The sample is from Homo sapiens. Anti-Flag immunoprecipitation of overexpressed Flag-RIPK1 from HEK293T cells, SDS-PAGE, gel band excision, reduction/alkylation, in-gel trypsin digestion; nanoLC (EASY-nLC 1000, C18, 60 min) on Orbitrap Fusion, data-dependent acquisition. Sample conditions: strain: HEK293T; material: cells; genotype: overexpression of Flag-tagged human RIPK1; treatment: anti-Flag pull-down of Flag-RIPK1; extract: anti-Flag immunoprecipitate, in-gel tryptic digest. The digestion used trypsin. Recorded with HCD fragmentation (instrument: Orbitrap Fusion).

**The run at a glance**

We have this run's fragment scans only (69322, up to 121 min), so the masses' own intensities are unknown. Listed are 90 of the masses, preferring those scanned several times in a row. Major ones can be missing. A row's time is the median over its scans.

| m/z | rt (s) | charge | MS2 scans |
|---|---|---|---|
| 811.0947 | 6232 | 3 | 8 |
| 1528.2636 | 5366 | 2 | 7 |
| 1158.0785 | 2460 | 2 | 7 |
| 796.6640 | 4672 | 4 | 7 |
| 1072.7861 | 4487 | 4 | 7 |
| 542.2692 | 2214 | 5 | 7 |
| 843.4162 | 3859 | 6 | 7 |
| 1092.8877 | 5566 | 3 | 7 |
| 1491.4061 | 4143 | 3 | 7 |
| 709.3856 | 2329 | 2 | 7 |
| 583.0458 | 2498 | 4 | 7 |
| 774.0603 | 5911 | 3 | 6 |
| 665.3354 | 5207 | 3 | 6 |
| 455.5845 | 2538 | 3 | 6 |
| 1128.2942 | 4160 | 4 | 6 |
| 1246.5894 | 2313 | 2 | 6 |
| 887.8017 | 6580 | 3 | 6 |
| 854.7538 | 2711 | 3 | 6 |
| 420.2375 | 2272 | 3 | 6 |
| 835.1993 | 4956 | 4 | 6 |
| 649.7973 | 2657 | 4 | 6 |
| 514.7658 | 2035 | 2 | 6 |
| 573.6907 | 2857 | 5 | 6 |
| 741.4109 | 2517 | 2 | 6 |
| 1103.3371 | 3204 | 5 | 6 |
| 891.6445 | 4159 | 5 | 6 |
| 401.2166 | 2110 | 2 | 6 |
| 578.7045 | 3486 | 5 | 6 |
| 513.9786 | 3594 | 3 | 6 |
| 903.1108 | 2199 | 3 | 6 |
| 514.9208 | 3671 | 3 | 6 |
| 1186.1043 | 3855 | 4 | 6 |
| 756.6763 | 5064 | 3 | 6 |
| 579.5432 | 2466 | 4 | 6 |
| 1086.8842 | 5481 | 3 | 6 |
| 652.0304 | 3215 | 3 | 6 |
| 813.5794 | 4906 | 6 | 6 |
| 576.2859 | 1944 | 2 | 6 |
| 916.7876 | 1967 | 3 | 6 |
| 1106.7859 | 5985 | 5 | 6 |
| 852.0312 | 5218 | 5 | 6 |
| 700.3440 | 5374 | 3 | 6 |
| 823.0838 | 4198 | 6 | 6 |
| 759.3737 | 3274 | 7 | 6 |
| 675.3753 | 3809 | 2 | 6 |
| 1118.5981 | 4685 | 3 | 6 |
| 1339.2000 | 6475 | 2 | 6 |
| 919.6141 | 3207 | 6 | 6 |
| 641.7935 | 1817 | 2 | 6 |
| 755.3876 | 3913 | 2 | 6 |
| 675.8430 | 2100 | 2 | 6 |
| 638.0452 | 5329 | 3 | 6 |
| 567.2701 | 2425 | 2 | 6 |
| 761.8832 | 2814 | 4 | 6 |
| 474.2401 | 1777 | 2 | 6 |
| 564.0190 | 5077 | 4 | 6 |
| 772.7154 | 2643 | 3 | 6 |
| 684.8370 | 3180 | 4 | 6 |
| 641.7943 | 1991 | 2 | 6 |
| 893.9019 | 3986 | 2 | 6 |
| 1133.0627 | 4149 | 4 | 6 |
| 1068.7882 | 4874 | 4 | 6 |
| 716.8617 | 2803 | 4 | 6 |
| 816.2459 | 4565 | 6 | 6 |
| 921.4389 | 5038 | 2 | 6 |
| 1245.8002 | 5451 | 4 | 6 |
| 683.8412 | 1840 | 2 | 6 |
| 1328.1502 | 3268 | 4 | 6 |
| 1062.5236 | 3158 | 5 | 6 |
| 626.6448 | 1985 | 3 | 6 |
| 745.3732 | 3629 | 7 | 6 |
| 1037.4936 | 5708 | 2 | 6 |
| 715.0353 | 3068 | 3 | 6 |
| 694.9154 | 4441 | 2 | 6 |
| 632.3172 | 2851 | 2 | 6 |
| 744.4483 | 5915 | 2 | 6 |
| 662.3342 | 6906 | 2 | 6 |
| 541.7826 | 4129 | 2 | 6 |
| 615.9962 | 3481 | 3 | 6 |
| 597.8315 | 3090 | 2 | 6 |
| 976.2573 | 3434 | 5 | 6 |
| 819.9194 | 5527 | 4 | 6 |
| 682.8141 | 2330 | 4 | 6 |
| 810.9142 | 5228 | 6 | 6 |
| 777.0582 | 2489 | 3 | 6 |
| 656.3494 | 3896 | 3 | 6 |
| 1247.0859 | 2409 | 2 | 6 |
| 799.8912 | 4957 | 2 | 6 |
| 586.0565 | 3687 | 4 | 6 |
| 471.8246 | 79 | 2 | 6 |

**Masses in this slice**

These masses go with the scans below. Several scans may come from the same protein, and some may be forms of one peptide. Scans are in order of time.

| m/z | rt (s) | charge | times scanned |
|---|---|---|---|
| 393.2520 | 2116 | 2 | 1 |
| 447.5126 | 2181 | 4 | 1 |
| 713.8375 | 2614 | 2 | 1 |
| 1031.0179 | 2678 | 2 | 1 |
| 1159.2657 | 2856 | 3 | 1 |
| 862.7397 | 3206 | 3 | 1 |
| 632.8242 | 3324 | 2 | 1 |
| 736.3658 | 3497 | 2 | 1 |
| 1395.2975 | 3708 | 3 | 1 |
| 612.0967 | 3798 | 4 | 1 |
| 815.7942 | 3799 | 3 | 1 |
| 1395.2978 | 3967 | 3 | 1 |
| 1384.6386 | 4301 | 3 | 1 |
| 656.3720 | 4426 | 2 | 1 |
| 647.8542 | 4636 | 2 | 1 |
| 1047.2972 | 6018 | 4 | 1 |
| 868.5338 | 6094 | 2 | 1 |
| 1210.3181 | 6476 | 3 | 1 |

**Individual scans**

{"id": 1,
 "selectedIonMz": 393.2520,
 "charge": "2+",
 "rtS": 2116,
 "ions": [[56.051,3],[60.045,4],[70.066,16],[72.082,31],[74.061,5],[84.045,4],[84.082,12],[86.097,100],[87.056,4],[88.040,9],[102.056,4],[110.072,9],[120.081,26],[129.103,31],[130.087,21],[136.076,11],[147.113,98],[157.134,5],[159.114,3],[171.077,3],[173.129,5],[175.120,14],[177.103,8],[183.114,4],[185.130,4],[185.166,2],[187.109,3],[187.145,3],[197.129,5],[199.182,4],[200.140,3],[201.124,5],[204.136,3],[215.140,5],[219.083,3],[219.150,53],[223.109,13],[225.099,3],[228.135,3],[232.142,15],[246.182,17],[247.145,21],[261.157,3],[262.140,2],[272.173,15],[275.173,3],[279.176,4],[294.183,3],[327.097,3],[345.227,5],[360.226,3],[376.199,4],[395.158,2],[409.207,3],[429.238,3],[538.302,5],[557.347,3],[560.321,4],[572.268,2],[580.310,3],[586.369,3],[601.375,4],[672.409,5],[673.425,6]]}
Ranked matches:
- IALNVAGK - 60%
- another sequence or form - 40%
Source protein: TBC1 domain family member 23 (TBC1D23, Q9NUY8), if the peptide is right
Interpreted peaks: 72.082 immonium V | 84.082 immonium K-NH3 | 86.097 immonium L/I | 87.056 immonium N | 129.103 y1-H2O | 130.087 y1-NH3 | 147.113 y1 | 157.134 a2 | 185.130 b2 | 187.109 y2-NH3 | 200.140 int(LN-CO) | 204.136 y2 | 228.135 int(LN) | 275.173 y3 | 601.375 y6 | 672.409 y7

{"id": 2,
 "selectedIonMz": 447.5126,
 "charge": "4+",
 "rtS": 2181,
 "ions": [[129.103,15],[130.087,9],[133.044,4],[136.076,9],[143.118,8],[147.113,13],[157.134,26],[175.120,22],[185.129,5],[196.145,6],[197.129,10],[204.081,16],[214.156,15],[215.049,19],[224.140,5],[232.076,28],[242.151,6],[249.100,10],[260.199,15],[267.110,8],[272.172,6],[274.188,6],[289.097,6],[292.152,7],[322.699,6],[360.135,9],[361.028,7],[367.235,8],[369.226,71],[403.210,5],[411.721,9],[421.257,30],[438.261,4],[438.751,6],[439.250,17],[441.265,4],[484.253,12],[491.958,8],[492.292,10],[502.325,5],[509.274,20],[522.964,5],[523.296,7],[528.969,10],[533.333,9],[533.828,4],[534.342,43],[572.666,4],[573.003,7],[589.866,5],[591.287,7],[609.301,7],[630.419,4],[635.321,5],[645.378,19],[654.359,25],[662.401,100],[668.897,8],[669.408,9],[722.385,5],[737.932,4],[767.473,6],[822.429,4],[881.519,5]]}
Ranked matches:
- ALEHSALAINHKLEIK - 99%
Source protein: CTP synthase 1 (CTPS1, P17812)
Interpreted peaks: 129.103 y1-H2O | 130.087 y1-NH3 | 147.113 y1 | 157.134 a2 | 185.129 b2 | 260.199 y2 | 441.265 y7++ | 491.958 y13+++ | 492.292 y13+++ M+1 | 502.325 y4 | 533.333 y9++ | 572.666 y15+++ | 573.003 y15+++ M+1 | 589.866 y10++ | 591.287 b6-H2O | 609.301 b6 | 630.419 y5 | 668.897 y12++ | 722.385 b7 | 767.473 y6 | 881.519 y7
Likely also present: AC(+57.02)QIFVR (2+), giving 175.120 y1 | 232.076 b2 | 274.188 y2 | 360.135 b3 | 421.257 y3 | 534.342 y4 | 662.401 y5 | 822.429 y6

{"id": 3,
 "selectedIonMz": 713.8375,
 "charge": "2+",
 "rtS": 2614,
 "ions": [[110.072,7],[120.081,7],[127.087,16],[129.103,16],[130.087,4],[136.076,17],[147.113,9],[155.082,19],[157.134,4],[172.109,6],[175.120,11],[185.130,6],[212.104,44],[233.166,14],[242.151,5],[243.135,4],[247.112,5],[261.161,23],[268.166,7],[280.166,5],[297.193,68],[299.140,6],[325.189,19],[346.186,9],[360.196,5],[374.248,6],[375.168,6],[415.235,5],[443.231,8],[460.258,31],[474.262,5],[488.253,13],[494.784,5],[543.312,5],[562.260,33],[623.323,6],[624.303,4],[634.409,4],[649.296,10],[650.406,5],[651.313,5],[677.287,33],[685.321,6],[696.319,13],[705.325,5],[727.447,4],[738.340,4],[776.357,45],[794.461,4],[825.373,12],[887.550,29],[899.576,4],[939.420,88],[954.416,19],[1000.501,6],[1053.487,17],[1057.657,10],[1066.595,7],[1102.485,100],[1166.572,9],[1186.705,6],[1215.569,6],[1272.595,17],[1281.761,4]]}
Ranked matches:
- GPGLYYVDSEGNR - 99%
Source protein: Proteasome subunit beta type-5 (PSMB5, P28074)
Interpreted peaks: 127.087 a2 | 136.076 immonium Y | 155.082 b2 | 175.120 y1 | 212.104 b3 | 268.166 int(PGL) | 297.193 a4 | 325.189 b4 | 346.186 y3 | 460.258 a5 | 488.253 b5 | 562.260 y5 | 623.323 a6 | 651.313 b6 | 677.287 y6 | 685.321 y12++ | 705.325 p-NH3++ | 776.357 y7 | 939.420 y8 | 1102.485 y9 | 1215.569 y10 | 1272.595 y11
Likely also present: LFIVESNSSSSTR (2+), giving 261.161 b2 | 374.248 b3 | 738.340 y7 | 825.373 y8 | 954.416 y9 | 1053.487 y10 | 1166.572 y11

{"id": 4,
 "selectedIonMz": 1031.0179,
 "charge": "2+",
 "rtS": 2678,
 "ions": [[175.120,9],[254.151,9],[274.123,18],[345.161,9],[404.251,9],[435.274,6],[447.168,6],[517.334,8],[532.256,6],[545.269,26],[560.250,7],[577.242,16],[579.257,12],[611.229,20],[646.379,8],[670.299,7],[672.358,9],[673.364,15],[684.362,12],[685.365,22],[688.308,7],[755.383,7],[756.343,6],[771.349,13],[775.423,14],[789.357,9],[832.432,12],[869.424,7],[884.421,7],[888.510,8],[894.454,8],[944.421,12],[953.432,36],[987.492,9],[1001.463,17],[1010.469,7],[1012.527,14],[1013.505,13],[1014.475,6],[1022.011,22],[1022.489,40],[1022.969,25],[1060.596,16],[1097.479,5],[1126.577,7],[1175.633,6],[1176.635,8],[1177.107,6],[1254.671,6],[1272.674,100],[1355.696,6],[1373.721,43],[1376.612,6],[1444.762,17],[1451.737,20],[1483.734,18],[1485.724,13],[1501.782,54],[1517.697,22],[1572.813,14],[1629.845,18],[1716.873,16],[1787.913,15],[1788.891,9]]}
Ranked matches:
- LC(+57.02)ASGAGATPDTAIEEIKEK - 99%
Source protein: Cytosolic Fe-S cluster assembly factor NUBP1 (NUBP1, P53384)
Interpreted peaks: 274.123 b2 | 345.161 b3 | 404.251 y3 | 517.334 y4 | 532.256 a6 | 560.250 b6 | 646.379 y5 | 670.299 b8-H2O | 688.308 b8 | 771.349 b9-H2O | 775.423 y6 | 789.357 b9 | 888.510 y7 | 894.454 y18++ | 1022.011 p-H2O++ | 1022.489 p-NH3++ | 1060.596 y9 | 1175.633 y10 | 1176.635 y10 M+1 | 1254.671 y11-H2O | 1272.674 y11 | 1355.696 y12-H2O | 1373.721 y12 | 1444.762 y13 | 1501.782 y14 | 1572.813 y15 | 1629.845 y16 | 1716.873 y17 | 1787.913 y18

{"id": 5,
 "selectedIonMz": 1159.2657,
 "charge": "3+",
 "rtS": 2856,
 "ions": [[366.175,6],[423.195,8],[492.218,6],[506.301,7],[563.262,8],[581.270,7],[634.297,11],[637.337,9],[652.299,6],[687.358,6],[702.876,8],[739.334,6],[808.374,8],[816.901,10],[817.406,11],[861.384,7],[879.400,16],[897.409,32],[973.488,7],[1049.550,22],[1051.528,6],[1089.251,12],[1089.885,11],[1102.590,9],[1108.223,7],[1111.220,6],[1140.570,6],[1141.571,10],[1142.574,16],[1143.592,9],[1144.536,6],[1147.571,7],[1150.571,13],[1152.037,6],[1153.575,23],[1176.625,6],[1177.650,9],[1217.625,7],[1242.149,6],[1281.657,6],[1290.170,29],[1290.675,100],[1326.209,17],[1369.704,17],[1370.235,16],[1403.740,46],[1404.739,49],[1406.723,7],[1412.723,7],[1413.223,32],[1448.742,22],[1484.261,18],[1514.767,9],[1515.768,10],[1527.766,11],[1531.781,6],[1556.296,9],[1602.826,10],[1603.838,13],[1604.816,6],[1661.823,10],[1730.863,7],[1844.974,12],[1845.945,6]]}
Ranked matches:
- GPGPGGSAASSAPPAATAQVLQAQPEKPQHYTYLK - 90%
Source protein: RING finger protein unkempt homolog (UNK, Q9C0B0)
Interpreted peaks: 366.175 b5 | 423.195 b6 | 492.218 b7-H2O | 506.301 y4-H2O | 563.262 b8-H2O | 581.270 b8 | 634.297 b9-H2O | 652.299 b9 | 687.358 y5 | 739.334 b10 | 808.374 b11-H2O | 879.400 b12-H2O | 897.409 b12 | 1049.550 y8 | 1144.536 b15-H2O | 1153.575 p-NH3+++ | 1177.650 y9 | 1281.657 y23-NH3++ | 1290.170 y23++ | 1403.740 y11 | 1404.739 y11 M+1 | 1412.723 y26++ | 1514.767 y12-NH3 | 1515.768 y12-NH3 M+1 | 1531.781 y12 | 1602.826 y13 | 1603.838 y13 M+1 | 1730.863 y14

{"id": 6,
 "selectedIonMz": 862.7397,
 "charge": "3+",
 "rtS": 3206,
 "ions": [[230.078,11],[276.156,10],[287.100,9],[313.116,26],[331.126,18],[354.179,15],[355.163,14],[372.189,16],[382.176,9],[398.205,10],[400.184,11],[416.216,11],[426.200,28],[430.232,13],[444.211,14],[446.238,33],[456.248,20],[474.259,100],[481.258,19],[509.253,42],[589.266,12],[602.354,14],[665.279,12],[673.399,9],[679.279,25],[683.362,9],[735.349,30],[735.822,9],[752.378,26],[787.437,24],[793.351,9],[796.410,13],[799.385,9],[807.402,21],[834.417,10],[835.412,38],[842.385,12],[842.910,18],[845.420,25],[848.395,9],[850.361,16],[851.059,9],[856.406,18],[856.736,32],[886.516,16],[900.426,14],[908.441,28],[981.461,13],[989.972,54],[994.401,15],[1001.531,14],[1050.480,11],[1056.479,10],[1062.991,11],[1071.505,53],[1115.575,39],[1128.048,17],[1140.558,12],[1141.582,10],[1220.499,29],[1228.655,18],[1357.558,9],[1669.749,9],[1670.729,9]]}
Ranked matches: unassigned

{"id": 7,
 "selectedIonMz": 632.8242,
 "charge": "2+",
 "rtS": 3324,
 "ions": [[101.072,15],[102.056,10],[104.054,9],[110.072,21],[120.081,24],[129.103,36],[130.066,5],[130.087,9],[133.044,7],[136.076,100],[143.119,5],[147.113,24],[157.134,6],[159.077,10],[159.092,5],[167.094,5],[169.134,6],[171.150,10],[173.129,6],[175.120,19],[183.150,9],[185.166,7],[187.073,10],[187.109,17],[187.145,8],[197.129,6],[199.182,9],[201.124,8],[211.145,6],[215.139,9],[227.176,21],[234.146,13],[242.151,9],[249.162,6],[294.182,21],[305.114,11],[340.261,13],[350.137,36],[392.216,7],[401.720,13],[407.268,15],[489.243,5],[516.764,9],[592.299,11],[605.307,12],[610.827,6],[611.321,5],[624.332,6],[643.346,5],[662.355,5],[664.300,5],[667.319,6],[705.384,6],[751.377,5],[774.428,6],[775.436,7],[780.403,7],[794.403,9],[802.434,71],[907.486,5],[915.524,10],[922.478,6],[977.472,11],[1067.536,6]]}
Ranked matches:
- DAYLPLAESASK - 90%
Source protein: Cytoplasmic dynein 2 heavy chain 1 (DYNC2H1, Q8NCM8)
Interpreted peaks: 102.056 immonium E | 129.103 y1-H2O | 130.087 y1-NH3 | 136.076 immonium Y | 147.113 y1 | 159.077 a2 | 187.073 b2 | 234.146 y2 | 350.137 b3 | 392.216 y4 | 401.720 y8++ | 592.299 y6 | 705.384 y7 | 802.434 y8 | 915.524 y9

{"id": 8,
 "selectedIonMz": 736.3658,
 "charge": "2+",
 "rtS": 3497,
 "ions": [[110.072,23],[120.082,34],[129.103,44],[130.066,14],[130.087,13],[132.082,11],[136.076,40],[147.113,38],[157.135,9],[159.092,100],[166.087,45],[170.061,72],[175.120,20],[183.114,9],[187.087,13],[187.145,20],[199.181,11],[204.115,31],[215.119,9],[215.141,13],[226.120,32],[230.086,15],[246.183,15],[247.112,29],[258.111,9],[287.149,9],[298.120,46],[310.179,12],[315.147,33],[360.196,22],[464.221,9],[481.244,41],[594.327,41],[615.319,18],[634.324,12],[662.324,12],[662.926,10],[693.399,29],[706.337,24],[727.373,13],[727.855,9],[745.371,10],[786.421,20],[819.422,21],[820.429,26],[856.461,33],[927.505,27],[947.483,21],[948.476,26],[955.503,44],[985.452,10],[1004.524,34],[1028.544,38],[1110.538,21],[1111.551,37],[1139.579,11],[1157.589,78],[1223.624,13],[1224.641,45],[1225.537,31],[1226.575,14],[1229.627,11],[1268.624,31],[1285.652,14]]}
Ranked matches:
- WQETAYVLGNYK - 99%
Source protein: RING finger protein unkempt homolog (UNK, Q9C0B0)
Interpreted peaks: 129.103 y1-H2O | 130.087 y1-NH3 | 136.076 immonium Y | 147.113 y1 | 159.092 immonium W | 258.111 int(QE) | 287.149 a2 | 298.120 b2-NH3 | 310.179 y2 | 315.147 b2 | 464.221 y4-NH3 | 481.244 y4 | 594.327 y5 | 634.324 y11-H2O++ | 693.399 y6 | 727.373 p-H2O++ | 727.855 p-NH3++ | 856.461 y7 | 927.505 y8 | 1028.544 y9 | 1139.579 y10-H2O | 1157.589 y10 | 1268.624 y11-NH3 | 1285.652 y11

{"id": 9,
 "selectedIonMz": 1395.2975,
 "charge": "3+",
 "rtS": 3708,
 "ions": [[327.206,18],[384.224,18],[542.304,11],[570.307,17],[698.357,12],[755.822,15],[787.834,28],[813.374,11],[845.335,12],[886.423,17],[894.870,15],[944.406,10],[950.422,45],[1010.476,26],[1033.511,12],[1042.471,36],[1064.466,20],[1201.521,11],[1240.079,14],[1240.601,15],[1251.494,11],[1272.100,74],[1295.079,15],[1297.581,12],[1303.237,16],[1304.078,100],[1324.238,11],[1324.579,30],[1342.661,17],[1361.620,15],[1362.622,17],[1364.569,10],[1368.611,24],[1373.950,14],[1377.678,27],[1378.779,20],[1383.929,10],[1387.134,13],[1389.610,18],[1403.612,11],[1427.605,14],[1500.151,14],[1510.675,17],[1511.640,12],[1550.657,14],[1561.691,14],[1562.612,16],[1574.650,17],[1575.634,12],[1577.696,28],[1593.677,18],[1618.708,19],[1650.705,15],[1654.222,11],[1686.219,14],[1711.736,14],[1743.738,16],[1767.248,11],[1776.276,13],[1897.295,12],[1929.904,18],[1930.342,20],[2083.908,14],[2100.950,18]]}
Ranked matches:
- NVLGWQDANSTEFDPTTSHPVVVDM(+15.99)PEHNPGQM(+15.99)GGTMR - 50%
- NVLGWQDANSTEFDPTTSHPVVVDM(+15.99)PEHNPGQMGGTM(+15.99)R - 40%
Source protein: CTP synthase 1 (CTPS1, P17812)
Interpreted peaks (first sequence): 327.206 b3 | 384.224 b4 | 542.304 a5 | 570.307 b5 | 698.357 b6 | 755.822 y14-CH4SO++ | 787.834 y14++ | 813.374 b7 | 845.335 y15++ | 886.423 y9-CH4SO | 894.870 y16++ | 944.406 y17++ | 950.422 y9 | 1042.471 y19++ | 1064.466 y10 | 1201.521 y11 | 1295.079 y24-H2O++ | 1297.581 b12-H2O | 1304.078 y24++ | 1361.620 y25++ | 1373.950 p-CH4SO+++ | 1389.610 p-NH3+++ | 1427.605 y13 | 1561.691 y29-CH4SO++ | 1574.650 y14 | 1577.696 b14 | 1593.677 y29++ | 1618.708 y30-CH4SO++ | 1650.705 y30++ | 1686.219 y31++ | 1743.738 y32++ | 2083.908 y19 | 2100.950 b19

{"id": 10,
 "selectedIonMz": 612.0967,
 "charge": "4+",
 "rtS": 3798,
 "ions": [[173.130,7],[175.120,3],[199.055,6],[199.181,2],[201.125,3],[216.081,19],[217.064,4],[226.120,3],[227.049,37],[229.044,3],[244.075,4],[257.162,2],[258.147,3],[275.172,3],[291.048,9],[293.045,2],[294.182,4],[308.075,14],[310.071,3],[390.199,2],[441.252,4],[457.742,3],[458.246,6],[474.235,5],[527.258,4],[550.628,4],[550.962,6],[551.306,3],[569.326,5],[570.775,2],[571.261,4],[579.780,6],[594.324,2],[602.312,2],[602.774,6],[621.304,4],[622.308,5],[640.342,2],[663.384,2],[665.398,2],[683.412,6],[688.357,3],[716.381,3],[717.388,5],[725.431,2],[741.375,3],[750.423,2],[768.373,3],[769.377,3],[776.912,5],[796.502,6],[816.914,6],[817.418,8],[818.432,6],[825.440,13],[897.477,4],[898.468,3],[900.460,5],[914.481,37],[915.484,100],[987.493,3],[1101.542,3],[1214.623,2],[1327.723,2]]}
Ranked matches:
- VKPTGSILPPQLLNSPYLHDQK - 99%
Source protein: Probable ATP-dependent RNA helicase DDX59 (DDX59, Q5T1V6)
Interpreted peaks: 257.162 y2-H2O | 258.147 y2-NH3 | 275.172 y2 | 390.199 y3 | 527.258 y4 | 550.628 y14+++ | 550.962 y14+++ M+1 | 640.342 y5 | 665.398 b7-H2O | 683.412 b7 | 776.912 y13++ | 796.502 b8 | 825.440 y14++ | 900.460 y7 | 987.493 y8 | 1101.542 y9 | 1214.623 y10 | 1327.723 y11

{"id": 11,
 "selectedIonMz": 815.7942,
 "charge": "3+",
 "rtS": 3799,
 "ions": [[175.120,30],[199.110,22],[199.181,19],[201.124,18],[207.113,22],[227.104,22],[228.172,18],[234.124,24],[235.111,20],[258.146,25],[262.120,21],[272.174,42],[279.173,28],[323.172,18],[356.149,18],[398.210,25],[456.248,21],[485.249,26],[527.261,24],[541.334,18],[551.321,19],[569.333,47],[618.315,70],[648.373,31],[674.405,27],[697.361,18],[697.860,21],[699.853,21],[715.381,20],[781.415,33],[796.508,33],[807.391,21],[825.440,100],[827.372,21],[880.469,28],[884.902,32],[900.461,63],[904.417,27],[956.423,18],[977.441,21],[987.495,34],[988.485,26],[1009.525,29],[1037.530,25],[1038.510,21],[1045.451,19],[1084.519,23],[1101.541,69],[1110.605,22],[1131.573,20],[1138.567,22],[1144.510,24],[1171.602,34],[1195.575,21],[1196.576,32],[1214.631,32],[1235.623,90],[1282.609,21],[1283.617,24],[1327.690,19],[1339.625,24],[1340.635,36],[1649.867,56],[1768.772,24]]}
Same neutral mass as scan 10, in a different charge state and at about the same time. Shared peaks include that scan's b8, y4, y7, y8, y9, y10 and y14++.
Ranked matches:
- VKPTGSILPPQLLNSPYLHDQK - 90%
Source protein: Probable ATP-dependent RNA helicase DDX59 (DDX59, Q5T1V6)
Interpreted peaks: 228.172 b2 | 258.146 y2-NH3 | 323.172 int(PPQ) | 456.248 int(PTGSI) | 485.249 y8-H2O++ | 527.261 y4 | 551.321 b11-NH3++ | 569.333 int(PTGSIL) | 796.508 b8 | 825.440 y14++ | 900.461 y7 | 987.495 y8 | 1084.519 y9-NH3 | 1101.541 y9 | 1214.631 y10 | 1649.867 y14

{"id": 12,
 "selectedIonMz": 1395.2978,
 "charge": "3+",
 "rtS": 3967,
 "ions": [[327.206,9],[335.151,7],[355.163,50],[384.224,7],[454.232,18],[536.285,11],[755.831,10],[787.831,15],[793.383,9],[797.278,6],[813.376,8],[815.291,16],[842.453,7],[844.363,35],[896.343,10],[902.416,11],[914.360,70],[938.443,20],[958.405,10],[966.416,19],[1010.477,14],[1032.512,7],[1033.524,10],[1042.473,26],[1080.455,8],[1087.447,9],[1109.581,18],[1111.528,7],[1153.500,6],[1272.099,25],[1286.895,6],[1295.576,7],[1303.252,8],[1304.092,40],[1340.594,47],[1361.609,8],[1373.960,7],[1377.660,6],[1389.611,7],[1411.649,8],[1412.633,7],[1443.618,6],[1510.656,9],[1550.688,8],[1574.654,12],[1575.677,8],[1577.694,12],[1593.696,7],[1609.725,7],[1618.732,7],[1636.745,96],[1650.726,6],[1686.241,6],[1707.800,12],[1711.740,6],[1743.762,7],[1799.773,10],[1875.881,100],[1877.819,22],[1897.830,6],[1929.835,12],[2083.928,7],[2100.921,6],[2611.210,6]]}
Ranked matches:
- NVLGWQDANSTEFDPTTSHPVVVDMPEHNPGQM(+15.99)GGTM(+15.99)R - 90%
Source protein: CTP synthase 1 (CTPS1, P17812)
Interpreted peaks: 327.206 b3 | 384.224 b4 | 755.831 y14-CH4SO++ | 787.831 y14++ | 902.416 y9-CH4SO | 966.416 y9 | 1010.477 y19-CH4SO++ | 1042.473 y19++ | 1080.455 y10 | 1272.099 y24-CH4SO++ | 1295.576 y24-NH3++ | 1304.092 y24++ | 1361.609 y25++ | 1373.960 p-CH4SO+++ | 1389.611 p-NH3+++ | 1443.618 y13 | 1510.656 y14-CH4SO | 1574.654 y14 | 1577.694 b14 | 1593.696 y29++ | 1609.725 b29++ | 1618.732 y30-CH4SO++ | 1650.726 y30++ | 1686.241 y31++ | 1743.762 y32++ | 2083.928 y19 | 2100.921 b19

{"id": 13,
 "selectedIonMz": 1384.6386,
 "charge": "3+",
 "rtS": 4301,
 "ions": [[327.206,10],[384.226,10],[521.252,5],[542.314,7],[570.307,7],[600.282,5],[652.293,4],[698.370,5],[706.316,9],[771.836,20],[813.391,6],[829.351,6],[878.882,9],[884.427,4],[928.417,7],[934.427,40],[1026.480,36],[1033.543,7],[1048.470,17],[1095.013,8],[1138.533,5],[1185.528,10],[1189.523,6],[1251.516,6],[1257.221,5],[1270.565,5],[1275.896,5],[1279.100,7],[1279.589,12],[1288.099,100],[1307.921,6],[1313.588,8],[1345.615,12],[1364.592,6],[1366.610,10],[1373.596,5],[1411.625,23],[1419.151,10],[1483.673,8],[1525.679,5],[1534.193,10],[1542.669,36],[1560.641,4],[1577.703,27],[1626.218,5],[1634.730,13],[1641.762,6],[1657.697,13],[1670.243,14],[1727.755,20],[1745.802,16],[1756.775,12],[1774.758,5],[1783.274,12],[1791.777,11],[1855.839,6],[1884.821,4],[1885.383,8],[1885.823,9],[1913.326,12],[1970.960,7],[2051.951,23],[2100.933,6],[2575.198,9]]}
Against scan 12, the neutral mass is about 31.98 Da lighter. The peaks in common include scan 12's b3, b4, b14 and b19. Shifted by that mass, divided by the ion's charge: that scan's y9 to 934.427, y10 to 1048.470, y13 to 1411.625, y14 to 1542.669, y14++ to 771.836.
Ranked matches:
- NVLGWQDANSTEFDPTTSHPVVVDMPEHNPGQMGGTMR - 99%
Source protein: CTP synthase 1 (CTPS1, P17812)
Interpreted peaks: 327.206 b3 | 384.226 b4 | 521.252 y5 | 542.314 a5 | 570.307 b5 | 652.293 y6 | 698.370 b6 | 706.316 y13++ | 771.836 y14++ | 813.391 b7 | 829.351 y15++ | 878.882 y16++ | 884.427 b8 | 928.417 y17++ | 934.427 y9 | 1026.480 y19++ | 1048.470 y10 | 1095.013 y20++ | 1138.533 y21++ | 1185.528 y11 | 1275.896 y35+++ | 1279.100 y24-H2O++ | 1279.589 y24-NH3++ | 1288.099 y24++ | 1313.588 y36+++ | 1345.615 y25++ | 1411.625 y13 | 1419.151 y26++ | 1483.673 y27++ | 1525.679 y28-NH3++ | 1534.193 y28++ | 1542.669 y14 | 1577.703 b14 | 1626.218 y30-NH3++ | 1634.730 y30++ | 1657.697 y15 | 1670.243 y31++ | 1727.755 y32++ | 1756.775 y16 | 1783.274 y33-NH3++ | 1791.777 y33++ | 1855.839 y17 | 1884.821 y34++ | 2051.951 y19 | 2100.933 b19 | 2575.198 y24

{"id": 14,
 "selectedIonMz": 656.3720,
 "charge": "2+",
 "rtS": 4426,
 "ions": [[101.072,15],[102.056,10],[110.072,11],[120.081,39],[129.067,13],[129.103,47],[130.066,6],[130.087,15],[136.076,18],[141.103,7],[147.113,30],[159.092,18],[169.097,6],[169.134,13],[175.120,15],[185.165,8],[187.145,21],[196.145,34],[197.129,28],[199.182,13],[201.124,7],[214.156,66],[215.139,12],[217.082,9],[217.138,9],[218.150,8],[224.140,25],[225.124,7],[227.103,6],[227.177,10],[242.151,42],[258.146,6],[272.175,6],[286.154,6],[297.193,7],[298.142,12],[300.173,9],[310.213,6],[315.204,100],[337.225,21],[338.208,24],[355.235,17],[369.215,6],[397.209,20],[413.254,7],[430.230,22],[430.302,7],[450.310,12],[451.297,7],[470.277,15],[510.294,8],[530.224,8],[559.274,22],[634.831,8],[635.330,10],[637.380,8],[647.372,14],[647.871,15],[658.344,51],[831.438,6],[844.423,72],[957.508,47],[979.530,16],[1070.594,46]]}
Ranked matches:
- QIILWVEDPAK - 99%
Source protein: Probable ATP-dependent RNA helicase DDX59 (DDX59, Q5T1V6)
Interpreted peaks: 101.072 a1 | 102.056 immonium E | 129.103 y1-H2O | 130.087 y1-NH3 | 141.103 int(PA-CO) | 147.113 y1 | 159.092 immonium W | 169.097 int(PA) | 199.182 int(II-CO) | 201.124 y2-NH3 | 214.156 a2 | 218.150 y2 | 224.140 b2-H2O | 225.124 b2-NH3 | 227.177 int(II) | 242.151 b2 | 272.175 int(LW-CO) | 286.154 int(WV) | 297.193 y3-H2O | 300.173 int(LW) | 315.204 y3 | 337.225 b3-H2O | 338.208 b3-NH3 | 355.235 b3 | 413.254 int(ILW) | 430.230 y4 | 450.310 b4-H2O | 451.297 b4-NH3 | 530.224 int(WVED) | 559.274 y5 | 647.372 p-H2O++ | 647.871 p-H2O++ M+1 | 658.344 y6 | 844.423 y7 | 957.508 y8 | 979.530 b8-H2O | 1070.594 y9

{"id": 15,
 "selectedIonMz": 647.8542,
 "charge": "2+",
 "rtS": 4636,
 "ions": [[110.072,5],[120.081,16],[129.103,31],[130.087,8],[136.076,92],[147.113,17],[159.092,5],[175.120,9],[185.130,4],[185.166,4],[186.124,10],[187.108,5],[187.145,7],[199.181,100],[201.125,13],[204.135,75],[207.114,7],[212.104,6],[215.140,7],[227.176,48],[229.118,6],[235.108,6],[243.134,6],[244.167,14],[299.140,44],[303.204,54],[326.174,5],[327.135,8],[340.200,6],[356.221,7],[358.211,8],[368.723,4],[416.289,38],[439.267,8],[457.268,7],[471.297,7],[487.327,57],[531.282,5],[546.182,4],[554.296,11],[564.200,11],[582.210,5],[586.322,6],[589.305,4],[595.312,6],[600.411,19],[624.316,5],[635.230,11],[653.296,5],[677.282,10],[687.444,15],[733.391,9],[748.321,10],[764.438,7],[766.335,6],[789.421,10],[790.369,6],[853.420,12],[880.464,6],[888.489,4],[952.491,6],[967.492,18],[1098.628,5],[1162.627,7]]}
Ranked matches:
- LLETC(+47.98)SIALVGK - 90%
Source protein: CTP synthase 1 (CTPS1, P17812)
Interpreted peaks: 129.103 y1-H2O | 130.087 y1-NH3 | 147.113 y1 | 185.130 int(IA) | 186.124 y2-H2O | 187.108 y2-NH3 | 199.181 a2 | 201.125 int(SI) | 204.135 y2 | 215.140 int(LE-CO) | 227.176 b2 | 243.134 int(LE) | 303.204 y3 | 356.221 b3 | 416.289 y4 | 457.268 b4 | 487.327 y5 | 600.411 y6 | 677.282 b6-H2O | 687.444 y7 | 790.369 b7-H2O

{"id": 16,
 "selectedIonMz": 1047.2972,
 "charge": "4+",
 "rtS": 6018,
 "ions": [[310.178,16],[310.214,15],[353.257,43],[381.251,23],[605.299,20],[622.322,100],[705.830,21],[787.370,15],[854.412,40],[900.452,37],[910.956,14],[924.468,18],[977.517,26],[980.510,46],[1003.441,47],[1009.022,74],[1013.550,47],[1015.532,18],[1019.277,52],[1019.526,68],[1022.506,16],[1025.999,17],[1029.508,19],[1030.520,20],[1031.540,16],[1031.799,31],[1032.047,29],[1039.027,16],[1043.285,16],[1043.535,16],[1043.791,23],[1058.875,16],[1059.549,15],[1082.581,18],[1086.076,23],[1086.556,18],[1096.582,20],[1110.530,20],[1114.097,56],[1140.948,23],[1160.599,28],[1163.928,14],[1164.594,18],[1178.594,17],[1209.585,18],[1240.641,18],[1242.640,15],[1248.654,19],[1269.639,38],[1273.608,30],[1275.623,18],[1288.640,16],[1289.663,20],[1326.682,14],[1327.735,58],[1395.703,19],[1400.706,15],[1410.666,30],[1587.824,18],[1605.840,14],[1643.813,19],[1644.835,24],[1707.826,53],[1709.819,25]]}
Ranked matches:
- LPGISETAMIFAGVDVTKEPIPVLPTVHYNM(+15.99)GGIPTNYK - 90%
Source protein: Succinate dehydrogenase [ubiquinone] flavoprotein subunit, mitochondrial (SDHA, P31040)
Interpreted peaks: 310.178 y2 | 310.214 int(IPV) | 353.257 a4 | 381.251 b4 | 605.299 y5-NH3 | 622.322 y5 | 705.830 y12++ | 854.412 y15++ | 900.452 b9 | 910.956 y16++ | 980.510 b19++ | 1009.022 y18++ | 1013.550 b10 | 1110.530 y10 | 1114.097 y20++ | 1160.599 b11 | 1178.594 y21++ | 1242.640 y22++ | 1273.608 y11 | 1410.666 y12 | 1643.813 y15-CH4SO | 1707.826 y15

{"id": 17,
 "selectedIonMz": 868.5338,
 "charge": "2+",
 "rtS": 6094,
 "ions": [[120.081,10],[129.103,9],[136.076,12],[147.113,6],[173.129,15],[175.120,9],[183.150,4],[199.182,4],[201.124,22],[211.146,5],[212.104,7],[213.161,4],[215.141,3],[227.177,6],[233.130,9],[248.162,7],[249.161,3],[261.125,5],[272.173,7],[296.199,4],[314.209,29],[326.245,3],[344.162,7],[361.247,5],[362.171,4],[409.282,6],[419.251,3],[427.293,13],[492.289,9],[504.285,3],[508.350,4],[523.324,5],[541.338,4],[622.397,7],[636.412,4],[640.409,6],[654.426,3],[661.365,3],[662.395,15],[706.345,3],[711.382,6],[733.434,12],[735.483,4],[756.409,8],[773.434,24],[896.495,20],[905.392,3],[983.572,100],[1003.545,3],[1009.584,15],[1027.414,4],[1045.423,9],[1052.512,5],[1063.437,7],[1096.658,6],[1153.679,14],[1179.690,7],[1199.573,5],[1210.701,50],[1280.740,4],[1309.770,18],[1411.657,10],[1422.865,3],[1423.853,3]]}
Ranked matches:
- TVLLVGGLPLPPQLYR - 99%
Source protein: Probable ATP-dependent RNA helicase DDX59 (DDX59, Q5T1V6)
Interpreted peaks: 136.076 immonium Y | 173.129 a2 | 175.120 y1 | 183.150 int(LP-CO) | 199.182 int(LL-CO) | 201.124 b2 | 211.146 int(LP) | 213.161 int(VL) | 227.177 int(LL) | 296.199 b3-H2O | 314.209 b3 | 326.245 int(VLL) | 409.282 b4-H2O | 427.293 b4 | 492.289 y8++ | 508.350 b5-H2O | 622.397 b7-H2O | 640.409 b7 | 735.483 b8-H2O | 756.409 y6-NH3 | 773.434 y6 | 983.572 y8 | 1096.658 y9 | 1153.679 y10 | 1210.701 y11 | 1309.770 y12 | 1422.865 y13

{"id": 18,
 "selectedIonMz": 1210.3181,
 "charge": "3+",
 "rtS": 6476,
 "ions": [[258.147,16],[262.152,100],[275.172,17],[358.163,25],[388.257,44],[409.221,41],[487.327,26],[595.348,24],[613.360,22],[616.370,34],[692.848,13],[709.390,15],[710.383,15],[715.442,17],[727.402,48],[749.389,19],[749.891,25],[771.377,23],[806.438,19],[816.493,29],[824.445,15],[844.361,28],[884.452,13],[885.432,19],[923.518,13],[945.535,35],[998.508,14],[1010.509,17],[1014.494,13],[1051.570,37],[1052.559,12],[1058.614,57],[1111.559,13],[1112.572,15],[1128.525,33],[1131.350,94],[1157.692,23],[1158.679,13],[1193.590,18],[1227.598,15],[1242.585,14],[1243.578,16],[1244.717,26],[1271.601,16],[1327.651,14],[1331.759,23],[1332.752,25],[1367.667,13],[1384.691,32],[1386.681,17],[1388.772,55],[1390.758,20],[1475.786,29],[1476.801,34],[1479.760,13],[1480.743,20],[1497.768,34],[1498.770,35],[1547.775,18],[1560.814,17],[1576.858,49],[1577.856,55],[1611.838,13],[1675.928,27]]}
Ranked matches:
- LVEGTINPGETC(+57.02)LIIEDVVTSGSSVLETVEVLQK - 90%
Source protein: Uridine 5'-monophosphate synthase (UMPS, P11172)
Interpreted peaks: 258.147 y2-NH3 | 275.172 y2 | 358.163 int(IED) | 388.257 y3 | 487.327 y4 | 595.348 b6-H2O | 613.360 b6 | 616.370 y5 | 709.390 b7-H2O | 710.383 b7-NH3 | 715.442 y6 | 727.402 b7 | 806.438 b8-H2O | 816.493 y7 | 824.445 b8 | 945.535 y8 | 1010.509 b10 | 1058.614 y9 | 1111.559 b11 | 1112.572 b11 M+1 | 1157.692 y10 | 1244.717 y11 | 1271.601 b12 | 1331.759 y12 | 1332.752 y12 M+1 | 1367.667 b13-NH3 | 1384.691 b13 | 1388.772 y13 | 1475.786 y14 | 1476.801 y14 M+1 | 1479.760 b14-H2O | 1480.743 b14-NH3 | 1497.768 b14 | 1498.770 b14 M+1 | 1576.858 y15 | 1577.856 y15 M+1 | 1675.928 y16

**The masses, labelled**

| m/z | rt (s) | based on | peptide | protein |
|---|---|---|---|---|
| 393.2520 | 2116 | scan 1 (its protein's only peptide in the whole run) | IALNVAGK (uncertain) | TBC1D23, if the peptide is right (rests on one peptide) |
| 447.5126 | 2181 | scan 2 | ALEHSALAINHKLEIK | CTPS1 |
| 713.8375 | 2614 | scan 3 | GPGLYYVDSEGNR | PSMB5 |
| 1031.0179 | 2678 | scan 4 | LC(+57.02)ASGAGATPDTAIEEIKEK | NUBP1 |
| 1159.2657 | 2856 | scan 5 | GPGPGGSAASSAPPAATAQVLQAQPEKPQHYTYLK | UNK |
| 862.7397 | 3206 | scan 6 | not assigned | - |
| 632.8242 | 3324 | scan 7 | DAYLPLAESASK | DYNC2H1 |
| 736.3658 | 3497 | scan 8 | WQETAYVLGNYK | UNK |
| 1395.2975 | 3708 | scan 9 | NVLGWQDANSTEFDPTTSHPVVVDM(+15.99)PEHNPGQM(+15.99)GGTMR (site uncertain) | CTPS1 |
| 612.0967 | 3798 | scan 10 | VKPTGSILPPQLLNSPYLHDQK | DDX59 |
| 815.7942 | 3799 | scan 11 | VKPTGSILPPQLLNSPYLHDQK | DDX59 |
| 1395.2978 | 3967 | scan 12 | NVLGWQDANSTEFDPTTSHPVVVDMPEHNPGQM(+15.99)GGTM(+15.99)R | CTPS1 |
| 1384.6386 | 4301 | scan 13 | NVLGWQDANSTEFDPTTSHPVVVDMPEHNPGQMGGTMR | CTPS1 |
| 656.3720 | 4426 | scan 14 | QIILWVEDPAK | DDX59 |
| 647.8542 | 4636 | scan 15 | LLETC(+47.98)SIALVGK | CTPS1 |
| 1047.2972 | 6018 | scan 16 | LPGISETAMIFAGVDVTKEPIPVLPTVHYNM(+15.99)GGIPTNYK | SDHA |
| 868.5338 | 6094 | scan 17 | TVLLVGGLPLPPQLYR | DDX59 |
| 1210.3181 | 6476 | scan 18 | LVEGTINPGETC(+57.02)LIIEDVVTSGSSVLETVEVLQK | UMPS |

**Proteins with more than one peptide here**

- Scans 2, 9, 12, 13 and 15: 3 peptides of CTP synthase 1 (CTPS1, P17812). These scans cover residues 295-306, 320-335 and 412-449 of its 591 residues.
- Scans 5 and 8: 2 peptides of RING finger protein unkempt homolog (UNK, Q9C0B0). These scans cover residues 4-38 and 206-217 of its 810 residues.
- Scans 10, 11, 14 and 17: 3 peptides of Probable ATP-dependent RNA helicase DDX59 (DDX59, Q5T1V6). These scans cover residues 303-318, 419-429 and 564-585 of its 619 residues.